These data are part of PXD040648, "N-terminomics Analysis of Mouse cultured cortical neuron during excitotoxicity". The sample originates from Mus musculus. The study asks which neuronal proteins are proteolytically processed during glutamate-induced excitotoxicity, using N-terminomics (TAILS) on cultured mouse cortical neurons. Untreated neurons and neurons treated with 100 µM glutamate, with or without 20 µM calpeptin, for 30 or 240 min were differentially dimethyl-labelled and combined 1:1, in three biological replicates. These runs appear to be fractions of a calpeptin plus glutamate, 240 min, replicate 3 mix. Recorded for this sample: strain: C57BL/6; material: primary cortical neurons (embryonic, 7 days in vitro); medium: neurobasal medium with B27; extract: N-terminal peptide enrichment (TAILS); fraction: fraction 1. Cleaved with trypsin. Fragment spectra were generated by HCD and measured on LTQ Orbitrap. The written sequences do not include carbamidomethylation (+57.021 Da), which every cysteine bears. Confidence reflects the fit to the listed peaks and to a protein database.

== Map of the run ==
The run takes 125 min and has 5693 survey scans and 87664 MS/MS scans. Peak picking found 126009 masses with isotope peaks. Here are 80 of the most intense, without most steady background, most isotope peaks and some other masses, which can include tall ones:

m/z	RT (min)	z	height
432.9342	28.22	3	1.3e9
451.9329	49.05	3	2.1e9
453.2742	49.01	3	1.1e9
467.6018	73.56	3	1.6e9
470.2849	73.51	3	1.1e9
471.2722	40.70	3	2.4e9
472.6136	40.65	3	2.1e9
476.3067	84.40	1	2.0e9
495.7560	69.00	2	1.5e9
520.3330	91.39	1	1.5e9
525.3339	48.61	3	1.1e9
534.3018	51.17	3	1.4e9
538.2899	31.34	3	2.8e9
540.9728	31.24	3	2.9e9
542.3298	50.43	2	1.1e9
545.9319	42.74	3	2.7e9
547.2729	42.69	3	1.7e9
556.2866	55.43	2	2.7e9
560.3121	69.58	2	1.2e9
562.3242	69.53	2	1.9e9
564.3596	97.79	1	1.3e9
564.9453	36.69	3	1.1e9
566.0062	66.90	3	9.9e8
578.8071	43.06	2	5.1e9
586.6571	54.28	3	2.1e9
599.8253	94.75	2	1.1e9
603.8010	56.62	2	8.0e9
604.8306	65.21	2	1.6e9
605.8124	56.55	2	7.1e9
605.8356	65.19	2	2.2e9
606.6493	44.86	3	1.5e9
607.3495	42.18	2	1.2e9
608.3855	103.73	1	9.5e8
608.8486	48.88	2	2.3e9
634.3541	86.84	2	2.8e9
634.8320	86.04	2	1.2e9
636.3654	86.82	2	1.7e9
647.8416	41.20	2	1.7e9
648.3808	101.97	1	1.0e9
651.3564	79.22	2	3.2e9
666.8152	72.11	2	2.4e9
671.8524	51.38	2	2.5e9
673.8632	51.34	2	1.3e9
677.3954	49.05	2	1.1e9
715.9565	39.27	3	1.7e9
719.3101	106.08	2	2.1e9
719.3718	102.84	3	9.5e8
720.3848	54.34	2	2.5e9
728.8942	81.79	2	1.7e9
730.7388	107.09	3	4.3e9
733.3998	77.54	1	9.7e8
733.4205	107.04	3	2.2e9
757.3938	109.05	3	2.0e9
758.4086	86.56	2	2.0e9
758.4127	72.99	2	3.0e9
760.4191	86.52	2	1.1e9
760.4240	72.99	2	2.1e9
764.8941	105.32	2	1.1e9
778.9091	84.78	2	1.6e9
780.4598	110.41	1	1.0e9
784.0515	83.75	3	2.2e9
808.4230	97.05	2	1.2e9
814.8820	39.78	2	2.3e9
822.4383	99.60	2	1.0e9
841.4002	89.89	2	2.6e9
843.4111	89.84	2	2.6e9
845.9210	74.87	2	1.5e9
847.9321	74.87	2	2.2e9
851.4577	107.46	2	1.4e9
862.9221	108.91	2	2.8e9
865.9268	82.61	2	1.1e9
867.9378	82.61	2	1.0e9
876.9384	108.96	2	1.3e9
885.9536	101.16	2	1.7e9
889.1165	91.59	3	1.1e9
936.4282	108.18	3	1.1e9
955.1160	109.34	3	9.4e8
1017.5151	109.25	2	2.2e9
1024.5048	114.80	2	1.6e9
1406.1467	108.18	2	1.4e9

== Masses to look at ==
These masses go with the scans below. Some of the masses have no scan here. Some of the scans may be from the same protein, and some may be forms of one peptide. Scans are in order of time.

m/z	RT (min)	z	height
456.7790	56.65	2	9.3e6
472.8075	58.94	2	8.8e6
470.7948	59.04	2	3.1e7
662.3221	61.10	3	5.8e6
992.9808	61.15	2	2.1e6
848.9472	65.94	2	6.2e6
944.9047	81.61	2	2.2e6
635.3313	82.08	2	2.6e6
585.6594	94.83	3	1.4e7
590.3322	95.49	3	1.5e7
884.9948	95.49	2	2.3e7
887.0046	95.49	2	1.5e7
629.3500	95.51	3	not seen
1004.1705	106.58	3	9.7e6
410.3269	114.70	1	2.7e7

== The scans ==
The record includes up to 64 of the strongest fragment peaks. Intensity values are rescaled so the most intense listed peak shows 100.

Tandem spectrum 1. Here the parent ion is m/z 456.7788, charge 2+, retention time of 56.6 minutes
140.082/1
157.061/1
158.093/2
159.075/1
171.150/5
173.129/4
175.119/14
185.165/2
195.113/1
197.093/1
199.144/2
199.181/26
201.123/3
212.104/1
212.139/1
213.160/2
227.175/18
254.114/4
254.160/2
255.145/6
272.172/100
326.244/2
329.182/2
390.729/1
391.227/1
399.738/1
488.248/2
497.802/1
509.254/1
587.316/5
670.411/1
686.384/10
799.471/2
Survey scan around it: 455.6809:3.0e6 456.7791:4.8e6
Hits:
1. LLVVTDPR [99%]
From: Small ribosomal subunit protein uS2 (Rpsa, P14206)
Ion assignments: y1-NH3 at 158.09, VV-CO internal at 171.15, VT-CO internal at 173.13, y1 at 175.12, LV-CO internal at 185.17, VV internal at 199.14, a2 at 199.18, VT internal at 201.12, LV internal at 213.16, b2 at 227.18, y2-H2O at 254.16, y2-NH3 at 255.15, y2 at 272.17, b3 at 326.24, y4 at 488.25, y5 at 587.32, y6 at 686.38, y7 at 799.47

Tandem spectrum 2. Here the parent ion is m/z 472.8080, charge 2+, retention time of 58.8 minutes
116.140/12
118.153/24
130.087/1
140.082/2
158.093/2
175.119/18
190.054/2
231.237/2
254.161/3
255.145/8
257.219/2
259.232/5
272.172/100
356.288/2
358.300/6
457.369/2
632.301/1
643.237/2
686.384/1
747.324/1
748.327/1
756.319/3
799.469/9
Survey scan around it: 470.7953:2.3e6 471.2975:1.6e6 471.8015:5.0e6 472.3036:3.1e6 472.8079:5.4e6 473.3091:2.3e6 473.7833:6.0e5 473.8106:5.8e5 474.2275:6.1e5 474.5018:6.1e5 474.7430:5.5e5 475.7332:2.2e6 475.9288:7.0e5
Compared with scan 1, this peptide measures about 32.06 Da heavier. Shared peaks include that scan's y1, y2, y6 and y7. Moved by the same mass: that scan's b2 to 259.23, b3 to 358.30.
Hits:
1. [Dimethyl:2H(4)]-LLVVTDPR [90%]
From: Small ribosomal subunit protein uS2 (Rpsa, P14206)
Ion assignments: a1 at 118.15, y1-NH3 at 158.09, y1 at 175.12, a2 at 231.24, y2-H2O at 254.16, y2-NH3 at 255.15, b2 at 259.23, y2 at 272.17, b3 at 358.30, b4 at 457.37, y6 at 686.38, y7 at 799.47

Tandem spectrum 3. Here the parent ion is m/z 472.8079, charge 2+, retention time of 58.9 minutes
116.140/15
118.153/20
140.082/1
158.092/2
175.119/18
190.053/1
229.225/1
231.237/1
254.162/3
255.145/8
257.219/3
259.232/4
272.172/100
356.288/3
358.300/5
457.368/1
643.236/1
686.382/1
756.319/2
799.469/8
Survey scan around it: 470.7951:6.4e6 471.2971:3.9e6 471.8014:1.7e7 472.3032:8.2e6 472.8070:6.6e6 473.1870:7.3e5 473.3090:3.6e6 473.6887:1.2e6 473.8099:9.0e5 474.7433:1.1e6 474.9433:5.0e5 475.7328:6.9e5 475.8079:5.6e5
Same precursor as scan 2 and at about the same time. Recurring here: scan 2's b2, b3, b4, y1, y2, y6 and y7.
Hits:
1. [Dimethyl:2H(4)]-LLVVTDPR [90%]
From: Small ribosomal subunit protein uS2 (Rpsa, P14206)
Ion assignments: a1 at 118.15, y1-NH3 at 158.09, y1 at 175.12, a2 at 231.24, y2-H2O at 254.16, y2-NH3 at 255.15, b2 at 259.23, y2 at 272.17, b3 at 358.30, b4 at 457.37, y6 at 686.38, y7 at 799.47

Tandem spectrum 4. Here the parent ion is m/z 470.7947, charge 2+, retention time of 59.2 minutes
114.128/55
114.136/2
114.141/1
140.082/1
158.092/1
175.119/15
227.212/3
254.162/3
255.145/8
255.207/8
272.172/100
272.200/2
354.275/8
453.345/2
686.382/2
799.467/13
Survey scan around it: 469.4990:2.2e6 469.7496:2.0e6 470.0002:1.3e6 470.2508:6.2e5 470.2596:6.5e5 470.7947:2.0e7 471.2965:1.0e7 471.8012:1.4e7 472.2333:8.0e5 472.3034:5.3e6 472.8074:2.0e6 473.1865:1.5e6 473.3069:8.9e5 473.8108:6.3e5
Against scan 1, the neutral mass is about 28.03 Da heavier. Shared peaks include that scan's y1, y2, y6 and y7. Moved by the same mass: that scan's b2 to 255.21, b3 to 354.28.
Hits:
1. [Dimethyl]-LLVVTDPR [90%]
From: Small ribosomal subunit protein uS2 (Rpsa, P14206)
Ion assignments: a1 at 114.13, y1-NH3 at 158.09, y1 at 175.12, a2 at 227.21, y2-H2O at 254.16, y2-NH3 at 255.15, b2 at 255.21, y2 at 272.17, b3 at 354.28, b4 at 453.35, y6 at 686.38, y7 at 799.47

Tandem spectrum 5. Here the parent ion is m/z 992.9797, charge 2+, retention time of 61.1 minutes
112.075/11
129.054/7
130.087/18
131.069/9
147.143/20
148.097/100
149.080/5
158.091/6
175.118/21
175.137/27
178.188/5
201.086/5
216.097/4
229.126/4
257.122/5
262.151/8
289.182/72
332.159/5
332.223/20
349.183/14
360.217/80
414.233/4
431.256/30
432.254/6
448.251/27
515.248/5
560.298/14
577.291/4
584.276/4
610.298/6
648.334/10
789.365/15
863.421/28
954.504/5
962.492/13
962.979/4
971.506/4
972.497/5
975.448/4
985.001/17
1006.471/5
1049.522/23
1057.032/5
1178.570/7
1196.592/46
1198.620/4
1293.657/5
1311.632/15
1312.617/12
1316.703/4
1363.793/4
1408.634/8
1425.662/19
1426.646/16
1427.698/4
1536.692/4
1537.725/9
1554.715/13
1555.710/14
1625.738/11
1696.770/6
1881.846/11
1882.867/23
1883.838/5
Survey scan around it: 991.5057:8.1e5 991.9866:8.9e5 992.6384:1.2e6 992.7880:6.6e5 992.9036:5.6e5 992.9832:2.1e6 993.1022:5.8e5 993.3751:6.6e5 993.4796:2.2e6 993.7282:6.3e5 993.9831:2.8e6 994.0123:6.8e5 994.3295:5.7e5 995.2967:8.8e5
Hits:
1. [Dimethyl:2H(4)]-AANAAENDFSVSQAEVSSR [90%]
From: ATP-binding cassette sub-family F member 1 (Abcf1, Q6P542)
Ion assignments: a2 at 147.14, y1-NH3 at 158.09, y1 at 175.12, b2 at 175.14, AE internal at 201.09, SQ internal at 216.10, ANA internal at 257.12, y2 at 262.15, b3 at 289.18, y3-NH3 at 332.16, a4 at 332.22, y3 at 349.18, b4 at 360.22, b5-NH3 at 414.23, b5 at 431.26, y4 at 448.25, b6 at 560.30, y5 at 577.29, y6 at 648.33, b8 at 789.37, y8 at 863.42, y9 at 962.49, y10 at 1049.52, y11-H2O at 1178.57, y11 at 1196.59, y12 at 1311.63, y13-NH3 at 1408.63, y13 at 1425.66, y14-H2O at 1536.69, b15 at 1537.73, y14 at 1554.72, y14 isotope at 1555.71, y15 at 1625.74, y16 at 1696.77, y18 at 1881.85

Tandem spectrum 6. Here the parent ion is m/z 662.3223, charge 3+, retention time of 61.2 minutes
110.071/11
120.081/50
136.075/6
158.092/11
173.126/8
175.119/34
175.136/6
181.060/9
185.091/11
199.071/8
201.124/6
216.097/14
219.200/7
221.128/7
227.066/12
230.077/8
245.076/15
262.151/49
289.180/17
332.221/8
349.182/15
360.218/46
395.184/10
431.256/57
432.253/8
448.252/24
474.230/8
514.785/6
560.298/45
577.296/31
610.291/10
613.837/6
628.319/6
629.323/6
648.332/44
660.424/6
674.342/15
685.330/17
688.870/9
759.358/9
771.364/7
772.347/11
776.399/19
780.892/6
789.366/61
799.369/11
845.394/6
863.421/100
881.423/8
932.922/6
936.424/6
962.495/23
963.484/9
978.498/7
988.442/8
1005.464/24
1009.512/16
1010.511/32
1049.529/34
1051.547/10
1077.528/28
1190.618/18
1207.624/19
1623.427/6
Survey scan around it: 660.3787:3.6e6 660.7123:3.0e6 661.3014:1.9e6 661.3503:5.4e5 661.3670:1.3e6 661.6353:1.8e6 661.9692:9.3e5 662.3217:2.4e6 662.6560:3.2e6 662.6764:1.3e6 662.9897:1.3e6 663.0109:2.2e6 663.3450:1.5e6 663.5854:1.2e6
The same neutral mass as scan 5, at another charge and at about the same time. The peaks in common include that scan's y2, y3, y4, y5, y6, y8, y9 and y10.
Hits:
1. [Dimethyl:2H(4)]-AANAAENDFSVSQAEVSSR [90%]
From: ATP-binding cassette sub-family F member 1 (Abcf1, Q6P542)
Ion assignments: imm(F) at 120.08, y1-NH3 at 158.09, y1 at 175.12, b2 at 175.14, SQ internal at 216.10, ND internal at 230.08, y2 at 262.15, b3 at 289.18, a4 at 332.22, y3 at 349.18, b4 at 360.22, b5 at 431.26, y4 at 448.25, b6 at 560.30, y5 at 577.30, y6 at 648.33, b7 at 674.34, y7-NH3 at 759.36, b8-H2O at 771.36, b8-NH3 at 772.35, y7 at 776.40, b8 at 789.37, y8 at 863.42, y18-NH3++ at 932.92, b9 at 936.42, y9 at 962.50, b10-H2O at 1005.46, y10 at 1049.53

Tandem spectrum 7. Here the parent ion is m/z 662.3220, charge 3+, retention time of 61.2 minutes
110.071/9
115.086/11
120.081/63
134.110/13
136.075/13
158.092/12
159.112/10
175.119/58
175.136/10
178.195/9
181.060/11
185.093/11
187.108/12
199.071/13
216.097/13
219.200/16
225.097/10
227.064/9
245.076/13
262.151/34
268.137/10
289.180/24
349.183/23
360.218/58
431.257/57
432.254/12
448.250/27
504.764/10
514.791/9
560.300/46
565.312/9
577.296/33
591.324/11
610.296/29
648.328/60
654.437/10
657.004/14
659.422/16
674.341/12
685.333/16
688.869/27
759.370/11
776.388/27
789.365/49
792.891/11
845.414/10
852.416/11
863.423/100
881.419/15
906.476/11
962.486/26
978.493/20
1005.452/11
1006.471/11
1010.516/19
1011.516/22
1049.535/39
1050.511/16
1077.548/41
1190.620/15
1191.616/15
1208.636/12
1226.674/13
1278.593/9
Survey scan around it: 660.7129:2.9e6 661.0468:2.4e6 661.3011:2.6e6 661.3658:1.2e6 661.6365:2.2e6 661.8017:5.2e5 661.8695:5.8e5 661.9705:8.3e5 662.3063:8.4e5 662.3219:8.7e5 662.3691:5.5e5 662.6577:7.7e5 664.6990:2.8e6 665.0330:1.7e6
The same neutral mass as scan 5, at another charge and at about the same time. Recurring here: that scan's y2, y3, y4, y5, y6, y8, y9 and y10.
Hits:
1. [Dimethyl:2H(4)]-AANAAENDFSVSQAEVSSR [90%]
From: ATP-binding cassette sub-family F member 1 (Abcf1, Q6P542)
Ion assignments: imm(F) at 120.08, y1-NH3 at 158.09, SV-CO internal at 159.11, y1 at 175.12, b2 at 175.14, SV internal at 187.11, SQ internal at 216.10, y2 at 262.15, b3 at 289.18, y3 at 349.18, b4 at 360.22, b5 at 431.26, y4 at 448.25, b6 at 560.30, y5 at 577.30, y6 at 648.33, b7 at 674.34, y7-NH3 at 759.37, y7 at 776.39, b8 at 789.37, y8-H2O at 845.41, y8 at 863.42, y9 at 962.49, b10-H2O at 1005.45, y10 at 1049.54

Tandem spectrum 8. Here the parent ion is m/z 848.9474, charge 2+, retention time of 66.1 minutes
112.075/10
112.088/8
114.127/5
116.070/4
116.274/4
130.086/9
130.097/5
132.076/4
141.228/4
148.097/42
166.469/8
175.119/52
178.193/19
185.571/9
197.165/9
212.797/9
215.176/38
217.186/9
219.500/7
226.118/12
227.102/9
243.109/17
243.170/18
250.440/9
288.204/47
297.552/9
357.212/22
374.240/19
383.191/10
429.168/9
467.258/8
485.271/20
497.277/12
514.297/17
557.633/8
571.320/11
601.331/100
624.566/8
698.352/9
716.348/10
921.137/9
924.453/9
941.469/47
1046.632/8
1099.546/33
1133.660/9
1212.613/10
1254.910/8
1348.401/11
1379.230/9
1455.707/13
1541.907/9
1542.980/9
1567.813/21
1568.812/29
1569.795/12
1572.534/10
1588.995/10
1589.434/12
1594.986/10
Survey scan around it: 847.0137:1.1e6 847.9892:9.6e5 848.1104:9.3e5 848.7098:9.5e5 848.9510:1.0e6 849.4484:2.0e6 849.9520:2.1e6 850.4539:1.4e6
Hits:
1. [Dimethyl]-TLNQLGTPQDSPELR [90%]
From: Syntaxin-7 (Stx7, O70439)
Ion assignments: imm(R-NH3) at 112.09, b1 at 130.09, y1 at 175.12, a2 at 215.18, PQ internal at 226.12, PE internal at 227.10, NQ internal at 243.11, b2 at 243.17, y2 at 288.20, b3 at 357.21, b4-H2O at 467.26, b4 at 485.27, y4-NH3 at 497.28, y4 at 514.30, y5 at 601.33, y6-H2O at 698.35, y6 at 716.35, y8-NH3 at 924.45, y8 at 941.47, y10 at 1099.55, y11 at 1212.61, y14 at 1567.81, y14 isotope at 1568.81

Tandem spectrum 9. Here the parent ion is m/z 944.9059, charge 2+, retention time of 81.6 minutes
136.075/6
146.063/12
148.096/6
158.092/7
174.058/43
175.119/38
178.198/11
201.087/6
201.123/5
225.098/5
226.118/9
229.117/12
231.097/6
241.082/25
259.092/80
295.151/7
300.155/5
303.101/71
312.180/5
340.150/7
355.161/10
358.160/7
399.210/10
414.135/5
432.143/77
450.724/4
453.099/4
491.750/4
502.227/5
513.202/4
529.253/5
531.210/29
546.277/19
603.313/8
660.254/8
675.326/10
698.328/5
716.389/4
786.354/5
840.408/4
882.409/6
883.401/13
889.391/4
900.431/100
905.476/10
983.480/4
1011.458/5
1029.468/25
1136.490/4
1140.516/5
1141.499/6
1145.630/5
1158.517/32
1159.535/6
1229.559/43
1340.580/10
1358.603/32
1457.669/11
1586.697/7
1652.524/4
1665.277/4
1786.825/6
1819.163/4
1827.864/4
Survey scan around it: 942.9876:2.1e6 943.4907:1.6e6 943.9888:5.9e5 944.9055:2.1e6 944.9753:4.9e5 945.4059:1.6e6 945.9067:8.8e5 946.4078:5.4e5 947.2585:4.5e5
Hits:
1. [Acetyl]-MEEVEAEEPQEFSHR [99%]
From: Centromere protein S (Cenps, Q9D084)
Ion assignments: a1 at 146.06, y1-NH3 at 158.09, b1 at 174.06, y1 at 175.12, EA internal at 201.09, EV-CO internal at 201.12, SH internal at 225.10, PQ internal at 226.12, EV internal at 229.12, EE-CO internal at 231.10, EE-H2O internal at 241.08, EE internal at 259.09, y2-NH3 at 295.15, VEA internal at 300.16, b2 at 303.10, y2 at 312.18, EEV-H2O internal at 340.15, EPQ internal at 355.16, EEV internal at 358.16, y3 at 399.21, b3-H2O at 414.14, b3 at 432.14, y7++ at 450.72, PQEF internal at 502.23, b4-H2O at 513.20, y4-NH3 at 529.25, b4 at 531.21, y4 at 546.28, b5 at 660.25, y5 at 675.33, y6-NH3 at 786.35, y7-NH3 at 883.40, y7 at 900.43, y8-H2O at 1011.46, y8 at 1029.47, y9-H2O at 1140.52, y9-NH3 at 1141.50, y9 at 1158.52, y10 at 1229.56, y11-H2O at 1340.58, y11 at 1358.60, y12 at 1457.67, y13 at 1586.70

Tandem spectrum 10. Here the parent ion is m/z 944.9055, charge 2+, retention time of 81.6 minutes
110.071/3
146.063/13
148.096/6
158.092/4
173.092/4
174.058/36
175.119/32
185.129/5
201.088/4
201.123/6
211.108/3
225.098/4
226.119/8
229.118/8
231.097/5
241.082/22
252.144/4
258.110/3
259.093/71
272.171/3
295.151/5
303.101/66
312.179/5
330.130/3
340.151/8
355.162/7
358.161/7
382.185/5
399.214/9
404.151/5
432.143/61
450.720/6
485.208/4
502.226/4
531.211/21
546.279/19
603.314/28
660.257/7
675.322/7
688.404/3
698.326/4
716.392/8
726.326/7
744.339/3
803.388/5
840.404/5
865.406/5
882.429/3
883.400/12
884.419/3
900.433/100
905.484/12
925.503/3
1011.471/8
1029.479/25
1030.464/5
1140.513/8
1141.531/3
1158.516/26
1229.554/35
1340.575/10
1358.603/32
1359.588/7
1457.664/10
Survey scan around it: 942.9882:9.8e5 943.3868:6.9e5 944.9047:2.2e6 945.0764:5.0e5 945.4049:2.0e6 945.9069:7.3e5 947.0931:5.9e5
Same precursor as scan 9 and at about the same time. Recurring here: that scan's y5, y7, y7++, y8, y9, y10, y11 and y12.
Hits:
1. [Acetyl]-MEEVEAEEPQEFSHR [99%]
From: Centromere protein S (Cenps, Q9D084)
Ion assignments: imm(H) at 110.07, a1 at 146.06, y1-NH3 at 158.09, EA-CO internal at 173.09, b1 at 174.06, y1 at 175.12, EA internal at 201.09, EV-CO internal at 201.12, EV-H2O internal at 211.11, SH internal at 225.10, PQ internal at 226.12, EV internal at 229.12, EE-CO internal at 231.10, EE-H2O internal at 241.08, QE internal at 258.11, EE internal at 259.09, y2-NH3 at 295.15, b2 at 303.10, y2 at 312.18, EAE internal at 330.13, EEV-H2O internal at 340.15, EPQ internal at 355.16, EEV internal at 358.16, y3-NH3 at 382.19, y3 at 399.21, a3 at 404.15, b3 at 432.14, y7++ at 450.72, PQEF internal at 502.23, b4 at 531.21, y4 at 546.28, b5 at 660.26, y5 at 675.32, PQEFSH internal at 726.33, y6 at 803.39, y7-H2O at 882.43, y7-NH3 at 883.40, y7 at 900.43, y8-H2O at 1011.47, y8 at 1029.48, y9-H2O at 1140.51, y9 at 1158.52, y10 at 1229.55, y11-H2O at 1340.58, y11 at 1358.60, y12 at 1457.66

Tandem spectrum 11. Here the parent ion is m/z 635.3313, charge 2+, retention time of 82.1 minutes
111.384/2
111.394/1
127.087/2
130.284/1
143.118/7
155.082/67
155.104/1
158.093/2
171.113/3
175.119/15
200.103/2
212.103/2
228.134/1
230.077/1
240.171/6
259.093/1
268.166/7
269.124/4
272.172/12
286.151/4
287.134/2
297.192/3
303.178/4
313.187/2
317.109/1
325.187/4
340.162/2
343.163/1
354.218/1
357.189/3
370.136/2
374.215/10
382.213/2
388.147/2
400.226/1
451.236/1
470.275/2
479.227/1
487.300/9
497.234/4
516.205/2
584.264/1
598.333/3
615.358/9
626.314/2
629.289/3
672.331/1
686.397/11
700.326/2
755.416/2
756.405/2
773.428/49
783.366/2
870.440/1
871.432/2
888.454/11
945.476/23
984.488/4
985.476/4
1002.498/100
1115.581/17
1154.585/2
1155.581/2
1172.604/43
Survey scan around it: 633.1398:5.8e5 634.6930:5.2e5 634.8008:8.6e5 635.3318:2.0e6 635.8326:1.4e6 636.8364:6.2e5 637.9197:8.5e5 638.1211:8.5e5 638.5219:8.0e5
Hits:
1. PGIGGDSAQLAQR [99%]
From: Syntaxin-7 (Stx7, O70439)
Ion assignments: a2 at 127.09, GI-CO internal at 143.12, b2 at 155.08, y1-NH3 at 158.09, GI internal at 171.11, y1 at 175.12, AQ internal at 200.10, GIG internal at 228.13, GGD internal at 230.08, a3 at 240.17, b3 at 268.17, SAQ-H2O internal at 269.12, y2-NH3 at 286.15, SAQ internal at 287.13, a4 at 297.19, y2 at 303.18, AQL internal at 313.19, GGDS internal at 317.11, b4 at 325.19, IGGD internal at 343.16, y3-NH3 at 357.19, y3 at 374.22, b5 at 382.21, y4-NH3 at 470.28, b6-H2O at 479.23, y4 at 487.30, b6 at 497.23, b7 at 584.26, y5-NH3 at 598.33, y5 at 615.36, y6 at 686.40, y7-H2O at 755.42, y7-NH3 at 756.41, y7 at 773.43, b9 at 783.37, y8-H2O at 870.44, y8-NH3 at 871.43, y8 at 888.45, y9 at 945.48, y10-H2O at 984.49, y10-NH3 at 985.48, y10 at 1002.50, y11 at 1115.58, y12-H2O at 1154.59, y12-NH3 at 1155.58, y12 at 1172.60

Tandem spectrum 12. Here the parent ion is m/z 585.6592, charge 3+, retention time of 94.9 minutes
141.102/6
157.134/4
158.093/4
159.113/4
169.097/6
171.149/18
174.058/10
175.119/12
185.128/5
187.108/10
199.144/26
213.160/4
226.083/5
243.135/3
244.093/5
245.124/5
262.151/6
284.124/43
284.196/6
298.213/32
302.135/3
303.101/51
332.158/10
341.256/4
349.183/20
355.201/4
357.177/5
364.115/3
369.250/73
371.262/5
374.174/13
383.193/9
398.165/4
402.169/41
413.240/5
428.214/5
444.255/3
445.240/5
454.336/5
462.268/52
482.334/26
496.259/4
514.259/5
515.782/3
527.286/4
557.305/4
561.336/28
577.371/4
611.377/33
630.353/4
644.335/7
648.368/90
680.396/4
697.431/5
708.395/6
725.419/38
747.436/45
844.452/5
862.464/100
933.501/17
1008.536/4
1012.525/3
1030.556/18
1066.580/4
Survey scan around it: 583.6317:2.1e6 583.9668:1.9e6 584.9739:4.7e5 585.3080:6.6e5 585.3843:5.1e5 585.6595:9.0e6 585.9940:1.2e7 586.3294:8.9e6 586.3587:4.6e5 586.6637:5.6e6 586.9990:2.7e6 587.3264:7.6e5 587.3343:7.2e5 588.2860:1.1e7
Hits: no reliable match

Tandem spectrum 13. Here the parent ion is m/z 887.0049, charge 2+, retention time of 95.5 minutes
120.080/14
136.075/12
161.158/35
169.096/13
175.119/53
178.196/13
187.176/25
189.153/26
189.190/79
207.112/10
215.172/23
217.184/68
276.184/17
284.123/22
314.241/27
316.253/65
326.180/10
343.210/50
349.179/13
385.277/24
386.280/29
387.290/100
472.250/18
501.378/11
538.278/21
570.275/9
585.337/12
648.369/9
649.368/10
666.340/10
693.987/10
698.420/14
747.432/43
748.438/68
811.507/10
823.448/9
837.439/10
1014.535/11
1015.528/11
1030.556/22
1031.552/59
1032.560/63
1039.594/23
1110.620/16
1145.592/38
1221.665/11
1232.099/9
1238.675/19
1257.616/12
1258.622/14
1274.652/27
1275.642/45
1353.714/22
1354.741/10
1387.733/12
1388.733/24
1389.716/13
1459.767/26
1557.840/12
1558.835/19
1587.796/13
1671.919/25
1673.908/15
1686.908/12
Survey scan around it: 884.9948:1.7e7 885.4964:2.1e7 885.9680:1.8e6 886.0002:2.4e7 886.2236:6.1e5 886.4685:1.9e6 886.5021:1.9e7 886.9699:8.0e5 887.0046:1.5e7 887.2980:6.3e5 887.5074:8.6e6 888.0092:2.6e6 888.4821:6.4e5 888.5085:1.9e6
Hits:
1. [Dimethyl:2H(4)]-AIVAIENPADVSVISSR [90%]
From: Small ribosomal subunit protein uS2 (Rpsa, P14206)
Ion assignments: y1 at 175.12, a2 at 189.19, b2 at 217.18, PAD internal at 284.12, b3 at 316.25, y3 at 349.18, b4 at 387.29, y6 at 648.37, y7 at 747.43, y10 at 1030.56

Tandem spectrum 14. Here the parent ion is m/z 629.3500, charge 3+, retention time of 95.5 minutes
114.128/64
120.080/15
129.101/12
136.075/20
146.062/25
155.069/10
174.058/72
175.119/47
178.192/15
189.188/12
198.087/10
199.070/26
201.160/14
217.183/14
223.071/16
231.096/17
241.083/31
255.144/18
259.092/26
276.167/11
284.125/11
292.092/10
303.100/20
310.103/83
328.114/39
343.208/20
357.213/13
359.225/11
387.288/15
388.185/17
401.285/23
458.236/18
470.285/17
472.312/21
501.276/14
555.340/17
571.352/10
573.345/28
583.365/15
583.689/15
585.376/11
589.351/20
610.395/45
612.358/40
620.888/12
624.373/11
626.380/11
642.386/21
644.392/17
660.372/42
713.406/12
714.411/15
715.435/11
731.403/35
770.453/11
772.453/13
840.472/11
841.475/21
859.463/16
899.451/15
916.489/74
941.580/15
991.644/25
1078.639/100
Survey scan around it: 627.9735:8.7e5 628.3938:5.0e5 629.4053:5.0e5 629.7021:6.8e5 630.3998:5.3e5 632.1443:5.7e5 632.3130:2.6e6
Hits:
1. [Dimethyl]-QTVLTAAGSIGQASGDLLR [90%]
From: Talin-2 (Tln2, Q71LX4)
Ion assignments: a1 at 129.10, y1 at 175.12, b3 at 357.21, y3 at 401.29, b5 at 571.35, y5 at 573.35, b6-H2O at 624.37, b6 at 642.39, y6 at 660.37, b7 at 713.41, y7 at 731.40, b8 at 770.45, y8 at 859.46, y9-NH3 at 899.45, y9 at 916.49

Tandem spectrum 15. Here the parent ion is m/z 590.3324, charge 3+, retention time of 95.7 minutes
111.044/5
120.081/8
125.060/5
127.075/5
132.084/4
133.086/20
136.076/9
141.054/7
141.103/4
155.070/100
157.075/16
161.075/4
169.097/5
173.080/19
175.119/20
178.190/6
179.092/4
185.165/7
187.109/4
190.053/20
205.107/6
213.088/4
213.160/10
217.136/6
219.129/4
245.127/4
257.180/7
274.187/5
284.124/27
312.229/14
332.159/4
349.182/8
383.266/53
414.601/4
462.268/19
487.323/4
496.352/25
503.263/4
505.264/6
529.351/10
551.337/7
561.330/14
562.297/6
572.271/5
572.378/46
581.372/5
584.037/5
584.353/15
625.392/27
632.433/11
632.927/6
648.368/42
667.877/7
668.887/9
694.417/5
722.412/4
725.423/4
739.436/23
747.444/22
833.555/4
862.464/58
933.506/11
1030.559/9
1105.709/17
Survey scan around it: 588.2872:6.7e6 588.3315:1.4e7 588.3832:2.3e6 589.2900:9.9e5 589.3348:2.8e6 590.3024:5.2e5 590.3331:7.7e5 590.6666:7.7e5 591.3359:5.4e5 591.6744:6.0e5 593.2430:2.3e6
Against scan 13, this peptide measures about 4.02 Da lighter. Recurring here: scan 13's y1, y3, y6, y7 and y10. Moved by the same mass: that scan's b2 to 213.16, b3 to 312.23, b4 to 383.27.
Hits:
1. [Dimethyl]-AIVAIENPADVSVISSR [90%]
From: Small ribosomal subunit protein uS2 (Rpsa, P14206)
Ion assignments: PA-CO internal at 141.10, PA internal at 169.10, y1 at 175.12, a2 at 185.17, VS internal at 187.11, b2 at 213.16, y2-NH3 at 245.13, PAD internal at 284.12, b3 at 312.23, y3-NH3 at 332.16, y3 at 349.18, b4 at 383.27, y4 at 462.27, b5 at 496.35, b6 at 625.39, y6 at 648.37, b7-NH3 at 722.41, b7 at 739.44, y7 at 747.44, y8 at 862.46, y9 at 933.51, y10 at 1030.56

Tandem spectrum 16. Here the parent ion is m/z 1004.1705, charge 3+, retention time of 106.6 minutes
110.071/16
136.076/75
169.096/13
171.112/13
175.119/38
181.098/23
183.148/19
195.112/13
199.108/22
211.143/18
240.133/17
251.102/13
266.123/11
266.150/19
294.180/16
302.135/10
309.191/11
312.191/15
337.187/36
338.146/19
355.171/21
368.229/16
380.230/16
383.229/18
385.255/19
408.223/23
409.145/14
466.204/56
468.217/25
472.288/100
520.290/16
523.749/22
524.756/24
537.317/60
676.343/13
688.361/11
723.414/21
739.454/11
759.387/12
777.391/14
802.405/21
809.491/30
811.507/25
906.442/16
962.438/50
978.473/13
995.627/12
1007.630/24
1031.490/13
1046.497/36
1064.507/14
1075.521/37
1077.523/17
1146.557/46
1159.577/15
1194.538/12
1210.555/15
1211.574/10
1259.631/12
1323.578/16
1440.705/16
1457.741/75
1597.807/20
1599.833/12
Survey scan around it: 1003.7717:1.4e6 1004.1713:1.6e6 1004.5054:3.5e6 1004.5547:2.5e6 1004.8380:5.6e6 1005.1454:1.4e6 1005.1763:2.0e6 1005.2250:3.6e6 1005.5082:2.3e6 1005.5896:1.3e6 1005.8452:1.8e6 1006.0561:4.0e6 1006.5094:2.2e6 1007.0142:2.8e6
Hits: not identified

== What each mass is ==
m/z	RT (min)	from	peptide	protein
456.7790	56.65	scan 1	LLVVTDPR	Rpsa
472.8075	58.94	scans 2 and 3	[Dimethyl:2H(4)]-LLVVTDPR	Rpsa
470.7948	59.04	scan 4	[Dimethyl]-LLVVTDPR	Rpsa
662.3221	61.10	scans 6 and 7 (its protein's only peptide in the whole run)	[Dimethyl:2H(4)]-AANAAENDFSVSQAEVSSR	Abcf1 (rests on one peptide)
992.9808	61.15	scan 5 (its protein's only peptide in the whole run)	[Dimethyl:2H(4)]-AANAAENDFSVSQAEVSSR	Abcf1 (rests on one peptide)
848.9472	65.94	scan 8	[Dimethyl]-TLNQLGTPQDSPELR	Stx7
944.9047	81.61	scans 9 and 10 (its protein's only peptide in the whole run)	[Acetyl]-MEEVEAEEPQEFSHR	Cenps (rests on one peptide)
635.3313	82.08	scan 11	PGIGGDSAQLAQR	Stx7
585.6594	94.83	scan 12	not assigned	-
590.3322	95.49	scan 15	[Dimethyl]-AIVAIENPADVSVISSR	Rpsa
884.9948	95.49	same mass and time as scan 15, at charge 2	[Dimethyl]-AIVAIENPADVSVISSR	Rpsa
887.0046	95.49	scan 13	[Dimethyl:2H(4)]-AIVAIENPADVSVISSR	Rpsa
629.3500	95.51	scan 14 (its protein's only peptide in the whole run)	[Dimethyl]-QTVLTAAGSIGQASGDLLR	Tln2 (rests on one peptide)
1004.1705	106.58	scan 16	not assigned	-
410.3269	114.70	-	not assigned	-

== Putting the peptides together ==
- Scans 1, 2, 3, 4, 13 and 15: 2 peptides of Small ribosomal subunit protein uS2 (Rpsa, P14206). These scans cover residues 64-80 and 121-128 of its 295 residues.
- Scans 8 and 11: 2 peptides of Syntaxin-7 (Stx7, O70439). These scans cover residues 5-17 and 35-49 of its 261 residues.